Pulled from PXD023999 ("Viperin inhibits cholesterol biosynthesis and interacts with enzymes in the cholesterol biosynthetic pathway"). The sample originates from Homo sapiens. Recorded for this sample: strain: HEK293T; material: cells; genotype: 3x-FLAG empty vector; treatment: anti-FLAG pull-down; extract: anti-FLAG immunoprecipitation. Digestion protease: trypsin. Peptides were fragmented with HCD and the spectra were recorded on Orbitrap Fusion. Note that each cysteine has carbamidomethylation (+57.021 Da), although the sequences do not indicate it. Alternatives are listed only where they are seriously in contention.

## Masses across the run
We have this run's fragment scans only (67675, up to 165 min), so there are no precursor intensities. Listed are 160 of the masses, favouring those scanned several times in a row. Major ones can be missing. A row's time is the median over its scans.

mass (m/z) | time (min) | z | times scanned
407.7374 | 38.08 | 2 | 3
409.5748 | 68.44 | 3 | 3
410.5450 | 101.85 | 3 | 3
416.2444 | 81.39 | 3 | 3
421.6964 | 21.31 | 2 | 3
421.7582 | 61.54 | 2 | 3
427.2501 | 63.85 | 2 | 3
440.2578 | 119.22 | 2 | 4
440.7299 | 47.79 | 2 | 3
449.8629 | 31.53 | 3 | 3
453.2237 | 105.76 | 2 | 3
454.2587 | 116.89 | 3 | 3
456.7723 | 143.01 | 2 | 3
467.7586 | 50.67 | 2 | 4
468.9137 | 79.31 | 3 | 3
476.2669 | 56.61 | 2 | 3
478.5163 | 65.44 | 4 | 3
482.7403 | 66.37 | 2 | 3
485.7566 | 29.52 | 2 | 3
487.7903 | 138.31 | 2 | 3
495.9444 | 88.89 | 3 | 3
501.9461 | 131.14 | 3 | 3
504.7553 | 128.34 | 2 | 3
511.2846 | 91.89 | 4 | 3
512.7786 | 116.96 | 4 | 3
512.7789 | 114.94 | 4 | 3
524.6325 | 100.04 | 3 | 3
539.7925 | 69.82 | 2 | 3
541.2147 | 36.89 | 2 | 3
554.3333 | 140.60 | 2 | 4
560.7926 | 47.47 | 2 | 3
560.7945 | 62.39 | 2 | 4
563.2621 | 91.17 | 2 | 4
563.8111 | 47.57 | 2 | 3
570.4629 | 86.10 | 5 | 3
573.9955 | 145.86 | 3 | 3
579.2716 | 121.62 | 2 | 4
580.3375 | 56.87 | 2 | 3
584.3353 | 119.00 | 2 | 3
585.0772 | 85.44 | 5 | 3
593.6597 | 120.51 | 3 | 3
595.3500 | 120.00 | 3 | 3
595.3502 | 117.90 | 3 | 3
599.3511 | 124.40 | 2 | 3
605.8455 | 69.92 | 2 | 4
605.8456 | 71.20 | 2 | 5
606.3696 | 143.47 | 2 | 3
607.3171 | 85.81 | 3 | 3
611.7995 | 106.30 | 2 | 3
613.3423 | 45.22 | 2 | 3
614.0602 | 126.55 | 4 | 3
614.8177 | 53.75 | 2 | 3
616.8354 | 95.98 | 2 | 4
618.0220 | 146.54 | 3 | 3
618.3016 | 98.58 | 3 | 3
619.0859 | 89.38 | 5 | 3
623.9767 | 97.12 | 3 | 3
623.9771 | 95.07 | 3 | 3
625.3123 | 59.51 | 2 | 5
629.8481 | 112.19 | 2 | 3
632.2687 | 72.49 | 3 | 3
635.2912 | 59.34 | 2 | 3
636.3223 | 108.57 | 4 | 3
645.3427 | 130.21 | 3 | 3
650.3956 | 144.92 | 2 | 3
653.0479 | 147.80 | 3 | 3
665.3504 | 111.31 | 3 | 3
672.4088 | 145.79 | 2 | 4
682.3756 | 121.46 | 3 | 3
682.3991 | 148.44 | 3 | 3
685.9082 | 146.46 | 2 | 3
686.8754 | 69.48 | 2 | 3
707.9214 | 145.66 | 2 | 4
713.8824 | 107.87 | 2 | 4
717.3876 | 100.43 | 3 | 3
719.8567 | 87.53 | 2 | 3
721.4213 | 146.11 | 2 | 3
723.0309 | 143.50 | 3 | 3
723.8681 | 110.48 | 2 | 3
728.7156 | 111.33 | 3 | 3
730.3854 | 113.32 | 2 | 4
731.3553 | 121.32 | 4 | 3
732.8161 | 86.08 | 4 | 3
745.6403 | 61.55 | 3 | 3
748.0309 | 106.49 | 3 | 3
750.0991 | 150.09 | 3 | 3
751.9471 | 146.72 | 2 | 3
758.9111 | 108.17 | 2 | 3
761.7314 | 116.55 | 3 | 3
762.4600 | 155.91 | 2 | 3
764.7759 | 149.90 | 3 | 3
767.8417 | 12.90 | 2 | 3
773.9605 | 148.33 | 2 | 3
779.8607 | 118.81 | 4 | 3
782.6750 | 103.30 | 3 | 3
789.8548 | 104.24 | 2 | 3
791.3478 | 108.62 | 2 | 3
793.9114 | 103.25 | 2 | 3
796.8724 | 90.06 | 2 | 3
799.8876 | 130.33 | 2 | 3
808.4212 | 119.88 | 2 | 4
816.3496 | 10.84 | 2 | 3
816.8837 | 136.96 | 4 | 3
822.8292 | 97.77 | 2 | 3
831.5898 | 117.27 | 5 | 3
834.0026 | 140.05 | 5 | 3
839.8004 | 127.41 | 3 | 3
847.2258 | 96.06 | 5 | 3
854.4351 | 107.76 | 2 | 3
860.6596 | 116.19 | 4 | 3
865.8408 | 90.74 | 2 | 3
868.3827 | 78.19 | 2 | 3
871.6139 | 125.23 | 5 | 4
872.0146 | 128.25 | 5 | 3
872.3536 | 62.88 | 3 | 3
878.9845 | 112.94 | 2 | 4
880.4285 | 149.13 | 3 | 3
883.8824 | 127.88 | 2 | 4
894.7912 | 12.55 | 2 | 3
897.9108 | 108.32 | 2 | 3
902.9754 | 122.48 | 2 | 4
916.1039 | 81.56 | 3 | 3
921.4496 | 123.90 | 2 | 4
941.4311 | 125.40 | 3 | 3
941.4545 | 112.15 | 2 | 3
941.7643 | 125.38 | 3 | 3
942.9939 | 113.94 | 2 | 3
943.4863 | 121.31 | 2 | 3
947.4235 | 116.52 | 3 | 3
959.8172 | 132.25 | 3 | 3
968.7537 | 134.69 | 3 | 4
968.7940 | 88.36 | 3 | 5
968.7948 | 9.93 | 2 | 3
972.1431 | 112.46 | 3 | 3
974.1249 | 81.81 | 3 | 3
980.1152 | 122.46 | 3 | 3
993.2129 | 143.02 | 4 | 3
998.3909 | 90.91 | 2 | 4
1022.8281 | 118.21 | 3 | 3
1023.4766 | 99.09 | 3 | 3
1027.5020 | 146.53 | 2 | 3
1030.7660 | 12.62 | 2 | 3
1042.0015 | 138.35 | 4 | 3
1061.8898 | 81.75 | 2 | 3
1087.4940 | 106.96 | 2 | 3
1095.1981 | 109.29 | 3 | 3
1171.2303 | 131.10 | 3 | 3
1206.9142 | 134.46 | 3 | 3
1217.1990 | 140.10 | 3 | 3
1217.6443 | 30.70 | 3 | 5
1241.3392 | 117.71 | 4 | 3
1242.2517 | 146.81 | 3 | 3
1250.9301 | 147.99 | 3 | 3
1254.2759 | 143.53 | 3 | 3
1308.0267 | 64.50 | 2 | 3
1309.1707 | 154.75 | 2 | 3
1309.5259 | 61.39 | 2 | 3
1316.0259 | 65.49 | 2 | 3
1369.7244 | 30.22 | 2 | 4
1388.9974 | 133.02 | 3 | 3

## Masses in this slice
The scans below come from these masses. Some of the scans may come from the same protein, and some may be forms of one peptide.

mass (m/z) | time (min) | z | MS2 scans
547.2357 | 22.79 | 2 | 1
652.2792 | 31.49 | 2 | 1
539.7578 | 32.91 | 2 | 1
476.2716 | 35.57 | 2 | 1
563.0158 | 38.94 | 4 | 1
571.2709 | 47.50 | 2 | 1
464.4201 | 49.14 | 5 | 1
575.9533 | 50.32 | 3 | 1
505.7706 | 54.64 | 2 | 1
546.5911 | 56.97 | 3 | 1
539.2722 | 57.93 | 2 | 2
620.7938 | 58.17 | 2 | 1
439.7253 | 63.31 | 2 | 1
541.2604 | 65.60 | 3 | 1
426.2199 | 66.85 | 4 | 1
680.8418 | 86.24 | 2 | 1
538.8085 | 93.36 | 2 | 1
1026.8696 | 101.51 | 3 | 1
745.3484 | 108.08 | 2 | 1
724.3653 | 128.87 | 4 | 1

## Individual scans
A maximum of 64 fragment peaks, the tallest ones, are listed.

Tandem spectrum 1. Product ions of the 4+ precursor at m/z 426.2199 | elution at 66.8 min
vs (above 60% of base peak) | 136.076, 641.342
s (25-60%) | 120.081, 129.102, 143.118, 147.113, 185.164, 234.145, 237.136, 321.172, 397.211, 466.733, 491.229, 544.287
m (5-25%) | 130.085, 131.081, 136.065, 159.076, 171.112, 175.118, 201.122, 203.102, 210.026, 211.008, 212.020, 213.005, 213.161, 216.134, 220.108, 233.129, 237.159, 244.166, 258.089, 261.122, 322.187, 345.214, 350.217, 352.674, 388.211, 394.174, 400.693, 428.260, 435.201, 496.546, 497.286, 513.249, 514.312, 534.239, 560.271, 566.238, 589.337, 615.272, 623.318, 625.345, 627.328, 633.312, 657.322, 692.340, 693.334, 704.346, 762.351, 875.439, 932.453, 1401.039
Shortlist: {"GLSAHTHVELPYYSK": "99%"}
Marked peaks: y1 +K at 147.113; y2 +S at 234.145; y3 +Y at 397.211; y4 +Y at 560.271; y5 +P at 657.322; b2 +GL at 171.112; b7 at 704.346; b7++ at 352.674; b9 +VE at 932.453; b9++ at 466.733; y1-H2O at 129.102; y1-NH3 at 130.085; y2-H2O at 216.134; a2 at 143.118; Imm-Y at 136.076

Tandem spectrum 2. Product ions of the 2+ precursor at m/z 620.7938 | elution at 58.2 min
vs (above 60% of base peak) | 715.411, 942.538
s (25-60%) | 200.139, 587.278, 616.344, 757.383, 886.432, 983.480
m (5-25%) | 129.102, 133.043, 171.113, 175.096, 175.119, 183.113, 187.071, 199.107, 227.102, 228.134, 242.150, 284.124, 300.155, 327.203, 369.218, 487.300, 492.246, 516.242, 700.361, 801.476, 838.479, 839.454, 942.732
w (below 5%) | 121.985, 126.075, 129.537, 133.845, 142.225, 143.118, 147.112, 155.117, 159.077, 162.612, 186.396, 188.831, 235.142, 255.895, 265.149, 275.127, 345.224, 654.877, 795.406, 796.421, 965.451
Shortlist: {"ADAPEGLAPEDR": "99%"}
Marked peaks: y1 +R at 175.119; y4 +PED at 516.242; y5 +A at 587.278; y6 +L at 700.361; y7 +G at 757.383; y8 +E at 886.432; y9 +P at 983.480; y9++ at 492.246; b2 +AD at 187.071; a2 at 159.077; internal GLA at 242.150; internal DAP at 284.124; internal EGL at 300.155

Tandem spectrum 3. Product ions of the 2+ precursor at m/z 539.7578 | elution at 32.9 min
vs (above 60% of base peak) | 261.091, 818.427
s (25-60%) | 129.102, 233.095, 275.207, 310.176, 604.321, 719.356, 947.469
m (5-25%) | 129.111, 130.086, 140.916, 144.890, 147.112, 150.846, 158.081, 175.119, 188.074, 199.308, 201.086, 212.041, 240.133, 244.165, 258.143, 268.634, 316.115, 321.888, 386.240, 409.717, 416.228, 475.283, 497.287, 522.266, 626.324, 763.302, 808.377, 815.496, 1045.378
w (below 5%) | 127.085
Shortlist: {"MEVDEAEKK": "99%"}
Marked peaks: y1 +K at 147.112; y2 +K at 275.207; y4 +AE at 475.283; y5 +E at 604.321; y6 +D at 719.356; y7 +V at 818.427; y7++ at 409.717; y8 +E at 947.469; b2 +ME at 261.091; y1-H2O at 129.102; y1-NH3 at 130.086; y3-H2O at 386.240; a2 at 233.095; internal EA at 201.086; internal EK-H2O at 240.133; internal EK at 258.143; internal DEA at 316.115

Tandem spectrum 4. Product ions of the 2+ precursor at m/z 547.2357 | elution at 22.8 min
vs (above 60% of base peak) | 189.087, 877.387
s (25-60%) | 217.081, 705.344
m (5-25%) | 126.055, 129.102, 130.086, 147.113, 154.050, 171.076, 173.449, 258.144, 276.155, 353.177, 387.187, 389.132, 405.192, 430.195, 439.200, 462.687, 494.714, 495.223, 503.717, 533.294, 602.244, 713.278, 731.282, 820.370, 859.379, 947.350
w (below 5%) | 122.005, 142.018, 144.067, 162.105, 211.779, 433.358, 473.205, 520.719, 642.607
Shortlist: {"SEGDGDKEEK": "99%"}
Marked peaks: y1 +K at 147.113; y2 +E at 276.155; y3 +E at 405.192; y4 +K at 533.294; y6 +GD at 705.344; y6++ at 353.177; y7 +D at 820.370; y8 +G at 877.387; y8++ at 439.200; y9++ +E at 503.717; b2 +SE at 217.081; b4 +GD at 389.132; b9 at 947.350; y1-H2O at 129.102; y1-NH3 at 130.086; y2-H2O at 258.144; y3-H2O at 387.187; y8-H2O at 859.379; y8-H2O++ at 430.195; y9-H2O++ at 494.714; a2 at 189.087

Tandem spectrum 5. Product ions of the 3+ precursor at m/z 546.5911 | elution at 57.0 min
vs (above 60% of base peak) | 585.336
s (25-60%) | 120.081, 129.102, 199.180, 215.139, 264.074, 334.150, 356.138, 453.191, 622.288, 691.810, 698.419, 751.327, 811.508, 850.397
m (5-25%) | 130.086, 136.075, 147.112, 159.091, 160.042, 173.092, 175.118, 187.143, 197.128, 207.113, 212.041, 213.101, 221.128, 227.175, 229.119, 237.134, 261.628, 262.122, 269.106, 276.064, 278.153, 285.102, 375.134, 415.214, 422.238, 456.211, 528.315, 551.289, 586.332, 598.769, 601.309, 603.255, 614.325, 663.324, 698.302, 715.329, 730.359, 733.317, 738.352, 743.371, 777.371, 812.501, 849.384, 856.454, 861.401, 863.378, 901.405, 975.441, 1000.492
Shortlist: {"M[Oxidation]HAPPINMESVHMK": "99%"}
Marked peaks: y1 +K at 147.112; y2 +M at 278.153; y3 +H at 415.214; y5 +SV at 601.309; y6 +E at 730.359; y7 +M at 861.401; y8 +N at 975.441; b2 +M[Oxidation]H at 285.102; b3 +A at 356.138; b4 +P at 453.191; b6 +PI at 663.324; b7 +N at 777.371; y1-H2O at 129.102; y1-NH3 at 130.086; internal NME at 375.134; internal PPIN at 422.238

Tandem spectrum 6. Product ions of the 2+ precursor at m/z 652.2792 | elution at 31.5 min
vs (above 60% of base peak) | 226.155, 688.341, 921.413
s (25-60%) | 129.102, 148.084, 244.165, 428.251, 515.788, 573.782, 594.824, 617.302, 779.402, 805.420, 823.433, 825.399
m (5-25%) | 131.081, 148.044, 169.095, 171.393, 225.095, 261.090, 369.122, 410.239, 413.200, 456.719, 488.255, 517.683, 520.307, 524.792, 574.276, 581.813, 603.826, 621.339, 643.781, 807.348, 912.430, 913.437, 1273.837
Shortlist: {"EMMSHAEGQQR": "99%"}
Marked peaks: y4 at 488.255; y5 +E at 617.302; y6 +A at 688.341; y7 +H at 825.399; y7++ at 413.200; y8 +S at 912.430; y8++ at 456.719; b2 +EM at 261.090

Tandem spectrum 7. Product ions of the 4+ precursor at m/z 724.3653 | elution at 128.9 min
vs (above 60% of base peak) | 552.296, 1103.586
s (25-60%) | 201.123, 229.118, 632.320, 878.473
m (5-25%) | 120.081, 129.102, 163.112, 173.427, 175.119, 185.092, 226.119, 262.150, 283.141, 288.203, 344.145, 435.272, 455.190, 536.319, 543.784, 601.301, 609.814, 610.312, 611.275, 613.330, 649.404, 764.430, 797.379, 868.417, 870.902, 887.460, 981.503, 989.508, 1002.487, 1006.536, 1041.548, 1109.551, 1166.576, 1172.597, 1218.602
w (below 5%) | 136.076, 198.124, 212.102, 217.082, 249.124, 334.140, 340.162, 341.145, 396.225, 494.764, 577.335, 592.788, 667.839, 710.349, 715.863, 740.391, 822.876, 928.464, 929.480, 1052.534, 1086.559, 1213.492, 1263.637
Shortlist: {"KVINMVHN[Deamidated]LLSSHDSDPRYSDPQIK": "25%", "KVIN[Deamidated]MVHNLLSSHDSDPRYSDPQIK": "20%"}
Marked peaks (top candidate): y8 at 1006.536; y9 +P at 1103.586; y9++ at 552.296; y10 +D at 1218.602; y10++ at 609.814; y14++ at 822.876; y1-H2O at 129.102; y8-NH3 at 989.508; y8-H2O++ at 494.764; y9-NH3 at 1086.559; y9-NH3++ at 543.784; y10-NH3++ at 601.301; internal DPQ at 341.145; Imm-Y at 136.076; y10++ isotope at 610.312

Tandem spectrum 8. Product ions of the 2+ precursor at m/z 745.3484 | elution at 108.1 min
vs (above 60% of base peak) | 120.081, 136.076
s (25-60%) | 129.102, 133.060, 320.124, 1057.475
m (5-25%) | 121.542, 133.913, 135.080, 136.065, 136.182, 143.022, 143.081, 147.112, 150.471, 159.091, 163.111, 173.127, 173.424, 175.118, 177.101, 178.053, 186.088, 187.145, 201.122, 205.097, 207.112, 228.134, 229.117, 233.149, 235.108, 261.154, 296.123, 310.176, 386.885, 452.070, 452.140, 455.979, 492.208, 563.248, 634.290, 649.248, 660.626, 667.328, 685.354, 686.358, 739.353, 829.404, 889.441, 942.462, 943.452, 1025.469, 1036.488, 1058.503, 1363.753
Shortlist: {"FGDLDEQEFVYK": "85%"}
Marked peaks: y1 +K at 147.112; y2 +Y at 310.176; y5 +EFV at 685.354; y7 +EQ at 942.462; y8 +D at 1057.475; b2 +FG at 205.097; b3 +D at 320.124; y1-H2O at 129.102; y10-H2O++ at 634.290; a2 at 177.101; internal DL-CO at 201.122; internal DL at 229.117; Imm-F at 120.081; Imm-Y at 136.076

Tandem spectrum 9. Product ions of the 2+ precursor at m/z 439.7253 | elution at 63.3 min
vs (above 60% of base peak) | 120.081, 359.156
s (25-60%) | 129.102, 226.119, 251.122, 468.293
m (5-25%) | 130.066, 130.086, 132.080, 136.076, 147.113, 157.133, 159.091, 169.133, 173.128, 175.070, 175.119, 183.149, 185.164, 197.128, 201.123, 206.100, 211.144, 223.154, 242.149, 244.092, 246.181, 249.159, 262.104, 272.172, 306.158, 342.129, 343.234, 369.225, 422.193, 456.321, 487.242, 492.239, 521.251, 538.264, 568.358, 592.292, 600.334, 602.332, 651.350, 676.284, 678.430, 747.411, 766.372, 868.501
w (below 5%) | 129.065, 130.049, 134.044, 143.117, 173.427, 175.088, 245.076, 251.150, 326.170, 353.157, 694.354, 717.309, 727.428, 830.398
Shortlist: {"MFLKPQD": "99%"}
Marked peaks: y1 +D at 134.044; y2 +Q at 262.104; y3 +P at 359.156; y5 +LK at 600.334; y6 +F at 747.411; y2-H2O at 244.092; y2-NH3 at 245.076; y3-NH3 at 342.129; a2 at 251.122; Imm-F at 120.081

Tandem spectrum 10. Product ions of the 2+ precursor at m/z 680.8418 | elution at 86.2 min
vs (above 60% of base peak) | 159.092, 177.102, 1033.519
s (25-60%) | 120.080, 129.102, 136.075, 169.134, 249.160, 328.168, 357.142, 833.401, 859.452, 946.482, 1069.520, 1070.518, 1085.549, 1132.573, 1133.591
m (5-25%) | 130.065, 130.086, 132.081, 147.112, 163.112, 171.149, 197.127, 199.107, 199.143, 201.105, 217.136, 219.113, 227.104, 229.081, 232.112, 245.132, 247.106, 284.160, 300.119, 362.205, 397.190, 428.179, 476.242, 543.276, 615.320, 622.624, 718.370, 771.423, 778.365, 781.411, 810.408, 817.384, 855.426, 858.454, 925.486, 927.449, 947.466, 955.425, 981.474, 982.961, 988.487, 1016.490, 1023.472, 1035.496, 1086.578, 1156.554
Shortlist: {"MPVSIDLENSQK": "99%"}
Marked peaks: y1 +K at 147.112; y3 +SQ at 362.205; y4 +N at 476.242; y6 +LE at 718.370; y7 +D at 833.401; y8 +I at 946.482; y9 +S at 1033.519; y10 +V at 1132.573; y11++ +P at 615.320; b3 +MPV at 328.168; y1-H2O at 129.102; y1-NH3 at 130.086; y9-NH3 at 1016.490; b4-H2O at 397.190; b9-H2O at 981.474; a2 at 201.105; internal PVS at 284.160

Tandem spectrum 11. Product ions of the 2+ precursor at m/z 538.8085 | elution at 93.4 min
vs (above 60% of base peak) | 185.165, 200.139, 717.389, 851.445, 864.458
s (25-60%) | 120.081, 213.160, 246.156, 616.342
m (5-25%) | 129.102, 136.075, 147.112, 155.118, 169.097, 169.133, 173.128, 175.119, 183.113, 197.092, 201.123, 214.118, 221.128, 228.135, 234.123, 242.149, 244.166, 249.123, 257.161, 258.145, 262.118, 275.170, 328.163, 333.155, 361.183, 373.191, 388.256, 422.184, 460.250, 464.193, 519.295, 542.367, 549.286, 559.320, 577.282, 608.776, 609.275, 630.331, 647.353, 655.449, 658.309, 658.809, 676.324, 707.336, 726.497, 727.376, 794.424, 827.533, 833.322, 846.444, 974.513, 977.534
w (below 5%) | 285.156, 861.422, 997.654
Shortlist: {"VLFTGVVDAR": "99%"}
Marked peaks: y1 +R at 175.119; y2 +A at 246.156; y3 +D at 361.183; y4 +V at 460.250; y5 +V at 559.320; y6 +G at 616.342; y7 +T at 717.389; y8 +F at 864.458; y9 +L at 977.534; b2 +VL at 213.160; y8-H2O at 846.444; a2 at 185.165; internal FT-CO at 221.128; internal FT at 249.123; internal TGV at 258.145; Imm-F at 120.081
Another precursor seems to contribute: NLGFQMLQK (2+), giving y1 at 147.112; b2 at 228.135; y2 at 275.170; b3 at 285.156; y3 at 388.256; y4 at 519.295; y5 at 647.353; y6 at 794.424; y7 at 851.445

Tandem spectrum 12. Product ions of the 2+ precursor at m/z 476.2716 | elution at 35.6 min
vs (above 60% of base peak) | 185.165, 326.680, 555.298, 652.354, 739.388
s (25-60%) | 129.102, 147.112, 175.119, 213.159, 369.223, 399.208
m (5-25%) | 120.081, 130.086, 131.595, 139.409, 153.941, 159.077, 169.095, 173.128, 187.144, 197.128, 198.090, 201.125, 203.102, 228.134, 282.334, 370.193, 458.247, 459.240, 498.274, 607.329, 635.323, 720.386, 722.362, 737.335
Shortlist: {"VLSPGVSHR": "99%"}
Marked peaks: y1 +R at 175.119; y3 +SH at 399.208; y4 +V at 498.274; y5 +G at 555.298; y6 +P at 652.354; y6++ at 326.680; y7 +S at 739.388; y7++ at 370.193; b2 +VL at 213.159; y6-NH3 at 635.323; y7-NH3 at 722.362; a2 at 185.165; internal LS-CO at 173.128; internal LS at 201.125

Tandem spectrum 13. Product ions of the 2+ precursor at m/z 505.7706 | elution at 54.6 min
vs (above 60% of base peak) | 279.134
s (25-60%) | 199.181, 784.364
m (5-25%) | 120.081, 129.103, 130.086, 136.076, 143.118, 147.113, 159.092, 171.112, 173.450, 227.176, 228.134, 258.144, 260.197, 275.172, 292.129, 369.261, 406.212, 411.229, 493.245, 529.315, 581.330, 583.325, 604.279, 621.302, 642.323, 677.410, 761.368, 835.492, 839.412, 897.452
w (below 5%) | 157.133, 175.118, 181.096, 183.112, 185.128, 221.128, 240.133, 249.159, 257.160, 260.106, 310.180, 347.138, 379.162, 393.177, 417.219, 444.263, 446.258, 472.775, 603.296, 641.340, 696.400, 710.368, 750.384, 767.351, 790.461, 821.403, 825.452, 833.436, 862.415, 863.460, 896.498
Shortlist: {"ILYQSMQK": "99%"}
Marked peaks: y1 +K at 147.113; y2 +Q at 275.172; y3 +M at 406.212; y4 +S at 493.245; y5 +Q at 621.302; y6 +Y at 784.364; y7 +L at 897.452; b2 +IL at 227.176; y1-H2O at 129.103; y1-NH3 at 130.086; y2-H2O at 257.160; y2-NH3 at 258.144; y5-H2O at 603.296; y5-NH3 at 604.279; a2 at 199.181; internal QSM at 347.138; internal YQS at 379.162; Imm-Y at 136.076

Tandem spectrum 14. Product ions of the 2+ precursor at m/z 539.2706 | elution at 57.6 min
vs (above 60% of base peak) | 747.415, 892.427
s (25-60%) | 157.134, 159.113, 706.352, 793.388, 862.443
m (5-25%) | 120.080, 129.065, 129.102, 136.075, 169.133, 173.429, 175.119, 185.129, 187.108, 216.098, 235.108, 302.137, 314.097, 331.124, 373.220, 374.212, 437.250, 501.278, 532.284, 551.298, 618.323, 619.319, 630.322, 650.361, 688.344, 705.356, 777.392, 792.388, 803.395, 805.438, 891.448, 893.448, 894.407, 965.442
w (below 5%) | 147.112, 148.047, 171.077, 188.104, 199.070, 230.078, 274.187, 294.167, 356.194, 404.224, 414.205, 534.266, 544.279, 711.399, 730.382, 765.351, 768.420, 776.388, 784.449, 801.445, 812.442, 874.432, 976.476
Shortlist: {"TNDPVNYVR": "99%"}
Marked peaks: y1 +R at 175.119; y2 +V at 274.187; y3 +Y at 437.250; y4 +N at 551.298; y5 +V at 650.361; y6 +P at 747.415; y6++ at 374.212; y7 +D at 862.443; y8 +N at 976.476; b2 +TN at 216.098; b3 +D at 331.124; y4-NH3 at 534.266; y6-NH3 at 730.382; b2-NH3 at 199.070; b3-NH3 at 314.097; a2 at 188.104; Imm-Y at 136.075

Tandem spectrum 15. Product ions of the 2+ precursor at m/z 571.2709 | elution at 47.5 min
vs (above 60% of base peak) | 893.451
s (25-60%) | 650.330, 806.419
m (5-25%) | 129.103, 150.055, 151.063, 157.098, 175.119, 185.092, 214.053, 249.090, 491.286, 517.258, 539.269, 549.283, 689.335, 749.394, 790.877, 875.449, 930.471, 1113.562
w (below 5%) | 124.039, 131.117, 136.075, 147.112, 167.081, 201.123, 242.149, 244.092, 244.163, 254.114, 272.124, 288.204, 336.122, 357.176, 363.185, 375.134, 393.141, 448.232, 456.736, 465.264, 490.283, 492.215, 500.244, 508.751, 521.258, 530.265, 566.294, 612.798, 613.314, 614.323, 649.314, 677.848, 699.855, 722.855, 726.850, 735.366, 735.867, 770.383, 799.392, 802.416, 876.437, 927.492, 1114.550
Shortlist: unidentified
Several fragments fit a peptide of similar m/z: LQDLQGEKDALHSEK (3+), giving y1 at 147.112; b2 at 242.149; b3 at 357.176; y3 at 363.185; y4 at 500.244; y7 at 799.392; y8 at 927.492

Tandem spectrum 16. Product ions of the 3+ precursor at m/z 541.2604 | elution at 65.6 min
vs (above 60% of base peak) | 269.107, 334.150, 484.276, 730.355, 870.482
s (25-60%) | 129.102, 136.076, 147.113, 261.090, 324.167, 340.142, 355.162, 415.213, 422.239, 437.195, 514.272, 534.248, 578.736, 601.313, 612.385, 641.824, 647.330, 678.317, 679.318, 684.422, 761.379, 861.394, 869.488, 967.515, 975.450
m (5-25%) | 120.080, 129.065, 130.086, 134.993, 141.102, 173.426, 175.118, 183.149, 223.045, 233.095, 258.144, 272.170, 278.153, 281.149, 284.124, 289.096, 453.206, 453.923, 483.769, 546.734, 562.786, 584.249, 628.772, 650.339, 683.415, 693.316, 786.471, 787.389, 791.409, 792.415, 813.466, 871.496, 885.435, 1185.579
Against scan 5, the neutral mass is about 15.99 Da lighter. Shared peaks include scan 5's y1, y2, y3, y5, y6, y7 and y8. Shifted by that mass: that scan's b2 to 269.107, b3 to 340.142, b4 to 437.195, b6 to 647.330, b7 to 761.379.
Shortlist: {"MHAPPINMESVHMK": "99%"}
Marked peaks: y1 +K at 147.113; y2 +M at 278.153; y3 +H at 415.213; y4 +V at 514.272; y5 +S at 601.313; y6 +E at 730.355; y7 +M at 861.394; y8 +N at 975.450; y10 +PI at 1185.579; y11++ +P at 641.824; b2 +MH at 269.107; b3 +A at 340.142; b4 +P at 437.195; b5 +P at 534.248; b6 +I at 647.330; b6++ at 324.167; b7 +N at 761.379; y1-H2O at 129.102; y1-NH3 at 130.086; internal PPIN at 422.239; internal ESVH at 453.206

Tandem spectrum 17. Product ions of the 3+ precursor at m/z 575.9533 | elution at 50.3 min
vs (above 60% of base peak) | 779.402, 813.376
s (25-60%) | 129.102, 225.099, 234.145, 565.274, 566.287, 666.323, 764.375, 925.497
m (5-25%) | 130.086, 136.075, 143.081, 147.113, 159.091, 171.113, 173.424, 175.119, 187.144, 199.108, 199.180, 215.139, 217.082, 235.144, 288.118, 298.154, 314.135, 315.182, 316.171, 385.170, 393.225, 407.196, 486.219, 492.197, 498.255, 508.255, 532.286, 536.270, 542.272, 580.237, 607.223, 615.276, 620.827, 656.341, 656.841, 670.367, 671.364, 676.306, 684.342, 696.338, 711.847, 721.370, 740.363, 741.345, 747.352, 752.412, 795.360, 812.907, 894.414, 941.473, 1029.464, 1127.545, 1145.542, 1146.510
Shortlist: {"TPSEALWKPTHEDSK": "99%"}
Marked peaks: y1 +K at 147.113; y2 +S at 234.145; y5 +HED at 615.276; y7 +PT at 813.376; y7++ at 407.196; y8 +K at 941.473; y9 +W at 1127.545; y10++ +L at 620.827; y11++ +A at 656.341; y13++ +SE at 764.375; y14++ +P at 812.907; y14+++ at 542.272; b2 +TP at 199.108; b5 +SEA at 486.219; y1-H2O at 129.102; y1-NH3 at 130.086; y7-H2O at 795.360; y12-H2O++ at 711.847; a2 at 171.113; internal SEA at 288.118; internal PSE at 314.135; internal PSEA at 385.170; internal PSEAL at 498.255; internal PTHED at 580.237; Imm-W at 159.091; y11++ isotope at 656.841

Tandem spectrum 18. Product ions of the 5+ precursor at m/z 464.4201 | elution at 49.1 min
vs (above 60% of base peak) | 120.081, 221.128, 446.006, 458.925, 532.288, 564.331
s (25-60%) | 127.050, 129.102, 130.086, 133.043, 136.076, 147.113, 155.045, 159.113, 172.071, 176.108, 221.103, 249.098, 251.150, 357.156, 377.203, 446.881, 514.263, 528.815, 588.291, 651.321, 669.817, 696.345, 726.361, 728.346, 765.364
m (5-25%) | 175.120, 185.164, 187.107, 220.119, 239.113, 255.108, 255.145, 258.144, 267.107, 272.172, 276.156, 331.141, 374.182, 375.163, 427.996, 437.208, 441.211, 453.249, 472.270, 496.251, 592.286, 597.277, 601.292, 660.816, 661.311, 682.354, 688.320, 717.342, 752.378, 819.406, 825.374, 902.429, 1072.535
Shortlist: {"GNTFTCSVLHEGLHNHHTEK": "99%"}
Marked peaks: y1 +K at 147.113; y2 +E at 276.156; y3 +T at 377.203; y4 +H at 514.263; y5 +H at 651.321; y6 +N at 765.364; y7 +H at 902.429; y9 +GL at 1072.535; y10++ +E at 601.292; y11++ +H at 669.817; y11+++ at 446.881; y12++ +L at 726.361; y14++ +SV at 819.406; b2 +GN at 172.071; y1-H2O at 129.102; y1-NH3 at 130.086; y2-H2O at 258.144; y4-H2O at 496.251; y6-H2O++ at 374.182; y10-H2O++ at 592.286; y11-H2O++ at 660.816; y11-NH3++ at 661.311; b2-NH3 at 155.045; b3-H2O at 255.108; b15-H2O++ at 825.374; Imm-F at 120.081; Imm-C(cam) at 133.043

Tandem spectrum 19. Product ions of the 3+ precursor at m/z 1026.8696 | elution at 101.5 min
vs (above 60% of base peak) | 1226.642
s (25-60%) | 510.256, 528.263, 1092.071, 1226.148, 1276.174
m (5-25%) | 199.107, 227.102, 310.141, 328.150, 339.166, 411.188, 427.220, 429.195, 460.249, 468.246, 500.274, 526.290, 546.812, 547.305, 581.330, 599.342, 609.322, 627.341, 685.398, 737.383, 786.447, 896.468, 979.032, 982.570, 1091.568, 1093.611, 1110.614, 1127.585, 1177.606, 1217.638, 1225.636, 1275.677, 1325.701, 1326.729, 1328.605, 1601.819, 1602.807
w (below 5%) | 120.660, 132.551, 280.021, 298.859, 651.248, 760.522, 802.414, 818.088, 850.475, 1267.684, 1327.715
Shortlist: {"TPETVVPTAPELQISTSTDQPVTPKPTSR selected as M+1": "60%", "TPETVVPTAPELQ[Deamidated]ISTSTDQPVTPKPTSR": "25%"}
Marked peaks (top candidate): y4 at 460.249; y6 +PK at 685.398; y7 +T at 786.447; y9 +PV at 982.570; y10 +Q at 1110.614; y11 +D at 1225.636; y15 at 1601.819; y20++ at 1091.568; y22++ +TA at 1177.606; y23++ +P at 1226.148; y24++ +V at 1275.677; b2 +TP at 199.107; b3 +E at 328.150; b4 +T at 429.195; b5 +V at 528.263; b6 +V at 627.341; b9 +PTA at 896.468; y10-NH3 at 1093.611; y10-H2O++ at 546.812; y10-NH3++ at 547.305; b3-H2O at 310.141; b4-H2O at 411.188; b5-H2O at 510.256; b6-H2O at 609.322; b12-H2O at 1217.638; a6 at 599.342; internal PE at 227.102; internal PETV at 427.220; internal PELQ at 468.246; internal PELQI at 581.330; y20++ isotope at 1092.071; y23++ isotope at 1226.642; y24++ isotope at 1276.174

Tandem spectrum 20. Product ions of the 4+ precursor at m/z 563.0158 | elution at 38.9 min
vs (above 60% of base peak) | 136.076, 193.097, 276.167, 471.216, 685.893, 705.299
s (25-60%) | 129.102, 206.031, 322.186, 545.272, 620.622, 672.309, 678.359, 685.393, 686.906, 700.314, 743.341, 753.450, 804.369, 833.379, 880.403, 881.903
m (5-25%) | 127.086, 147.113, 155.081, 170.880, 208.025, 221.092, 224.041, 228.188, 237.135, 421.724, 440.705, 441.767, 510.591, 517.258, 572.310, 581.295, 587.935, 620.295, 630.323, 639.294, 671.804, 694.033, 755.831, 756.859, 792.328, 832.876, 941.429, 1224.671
Shortlist: {"GYLGPPHQGPPMHHASGHDTR": "99%"}
Marked peaks: y2 +TR at 276.167; y6 at 672.309; y7 +A at 743.341; y8 +H at 880.403; y8++ at 440.705; y12++ at 671.804; y13++ +G at 700.314; y16+++ +PHQ at 587.935; y18+++ +GP at 639.294; b2 +GY at 221.092; b16++ at 832.876; b18+++ +GH at 620.295; y14-NH3++ at 755.831; b8-NH3 at 833.379; a2 at 193.097; internal GP-CO at 127.086; internal GP at 155.081; Imm-Y at 136.076

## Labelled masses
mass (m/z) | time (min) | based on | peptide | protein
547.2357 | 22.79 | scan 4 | SEGDGDKEEK | SRRT
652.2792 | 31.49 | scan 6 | EMMSHAEGQQR | OSBPL11
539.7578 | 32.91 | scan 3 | MEVDEAEKK | PSMD1
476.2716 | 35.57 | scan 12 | VLSPGVSHR | MDC1
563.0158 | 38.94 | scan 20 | GYLGPPHQGPPMHHASGHDTR | CSTF2T
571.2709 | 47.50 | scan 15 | no label | -
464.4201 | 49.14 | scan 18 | GNTFTCSVLHEGLHNHHTEK | -
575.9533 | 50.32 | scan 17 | TPSEALWKPTHEDSK | GTF3C4
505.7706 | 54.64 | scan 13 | ILYQSMQK | GTF3C4
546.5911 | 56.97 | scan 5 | M[Oxidation]HAPPINMESVHMK | ARCN1
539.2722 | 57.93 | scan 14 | TNDPVNYVR | PSMD1
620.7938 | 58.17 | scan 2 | ADAPEGLAPEDR | SPEN
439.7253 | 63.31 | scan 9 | MFLKPQD | MPHOSPH6
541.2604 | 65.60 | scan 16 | MHAPPINMESVHMK | ARCN1
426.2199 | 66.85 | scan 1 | GLSAHTHVELPYYSK | ORC5
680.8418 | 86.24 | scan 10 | MPVSIDLENSQK | SPEN
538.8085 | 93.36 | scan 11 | VLFTGVVDAR | MDC1
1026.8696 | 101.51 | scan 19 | TPETVVPTAPELQISTSTDQPVTPKPTSR selected as M+1 (uncertain) | MDC1
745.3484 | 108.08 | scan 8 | FGDLDEQEFVYK | DOCK7 (or a close relative)
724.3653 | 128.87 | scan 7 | KVINMVHN[Deamidated]LLSSHDSDPRYSDPQIK (only a guess) | DOCK7, if the peptide is right

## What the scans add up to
- Scans 2 and 10: 2 peptides of Msx2-interacting protein (SPEN, Q96T58). These scans cover residues 2192-2203 and 2625-2636 of its 3664 residues.
- Scans 3 and 14: 2 peptides of 26S proteasome non-ATPase regulatory subunit 1 (PSMD1, Q99460). These scans cover residues 676-684 and 854-862 of its 953 residues.
- Scans 11, 12 and 19: 3 peptides of Mediator of DNA damage checkpoint protein 1 (MDC1, Q14676). These scans cover residues 106-114, 1321-1349 and 1895-1904 of its 2089 residues.
- Scans 13 and 17: 2 peptides of General transcription factor 3C polypeptide 4 (GTF3C4, Q9UKN8). These scans cover residues 583-605 of its 822 residues.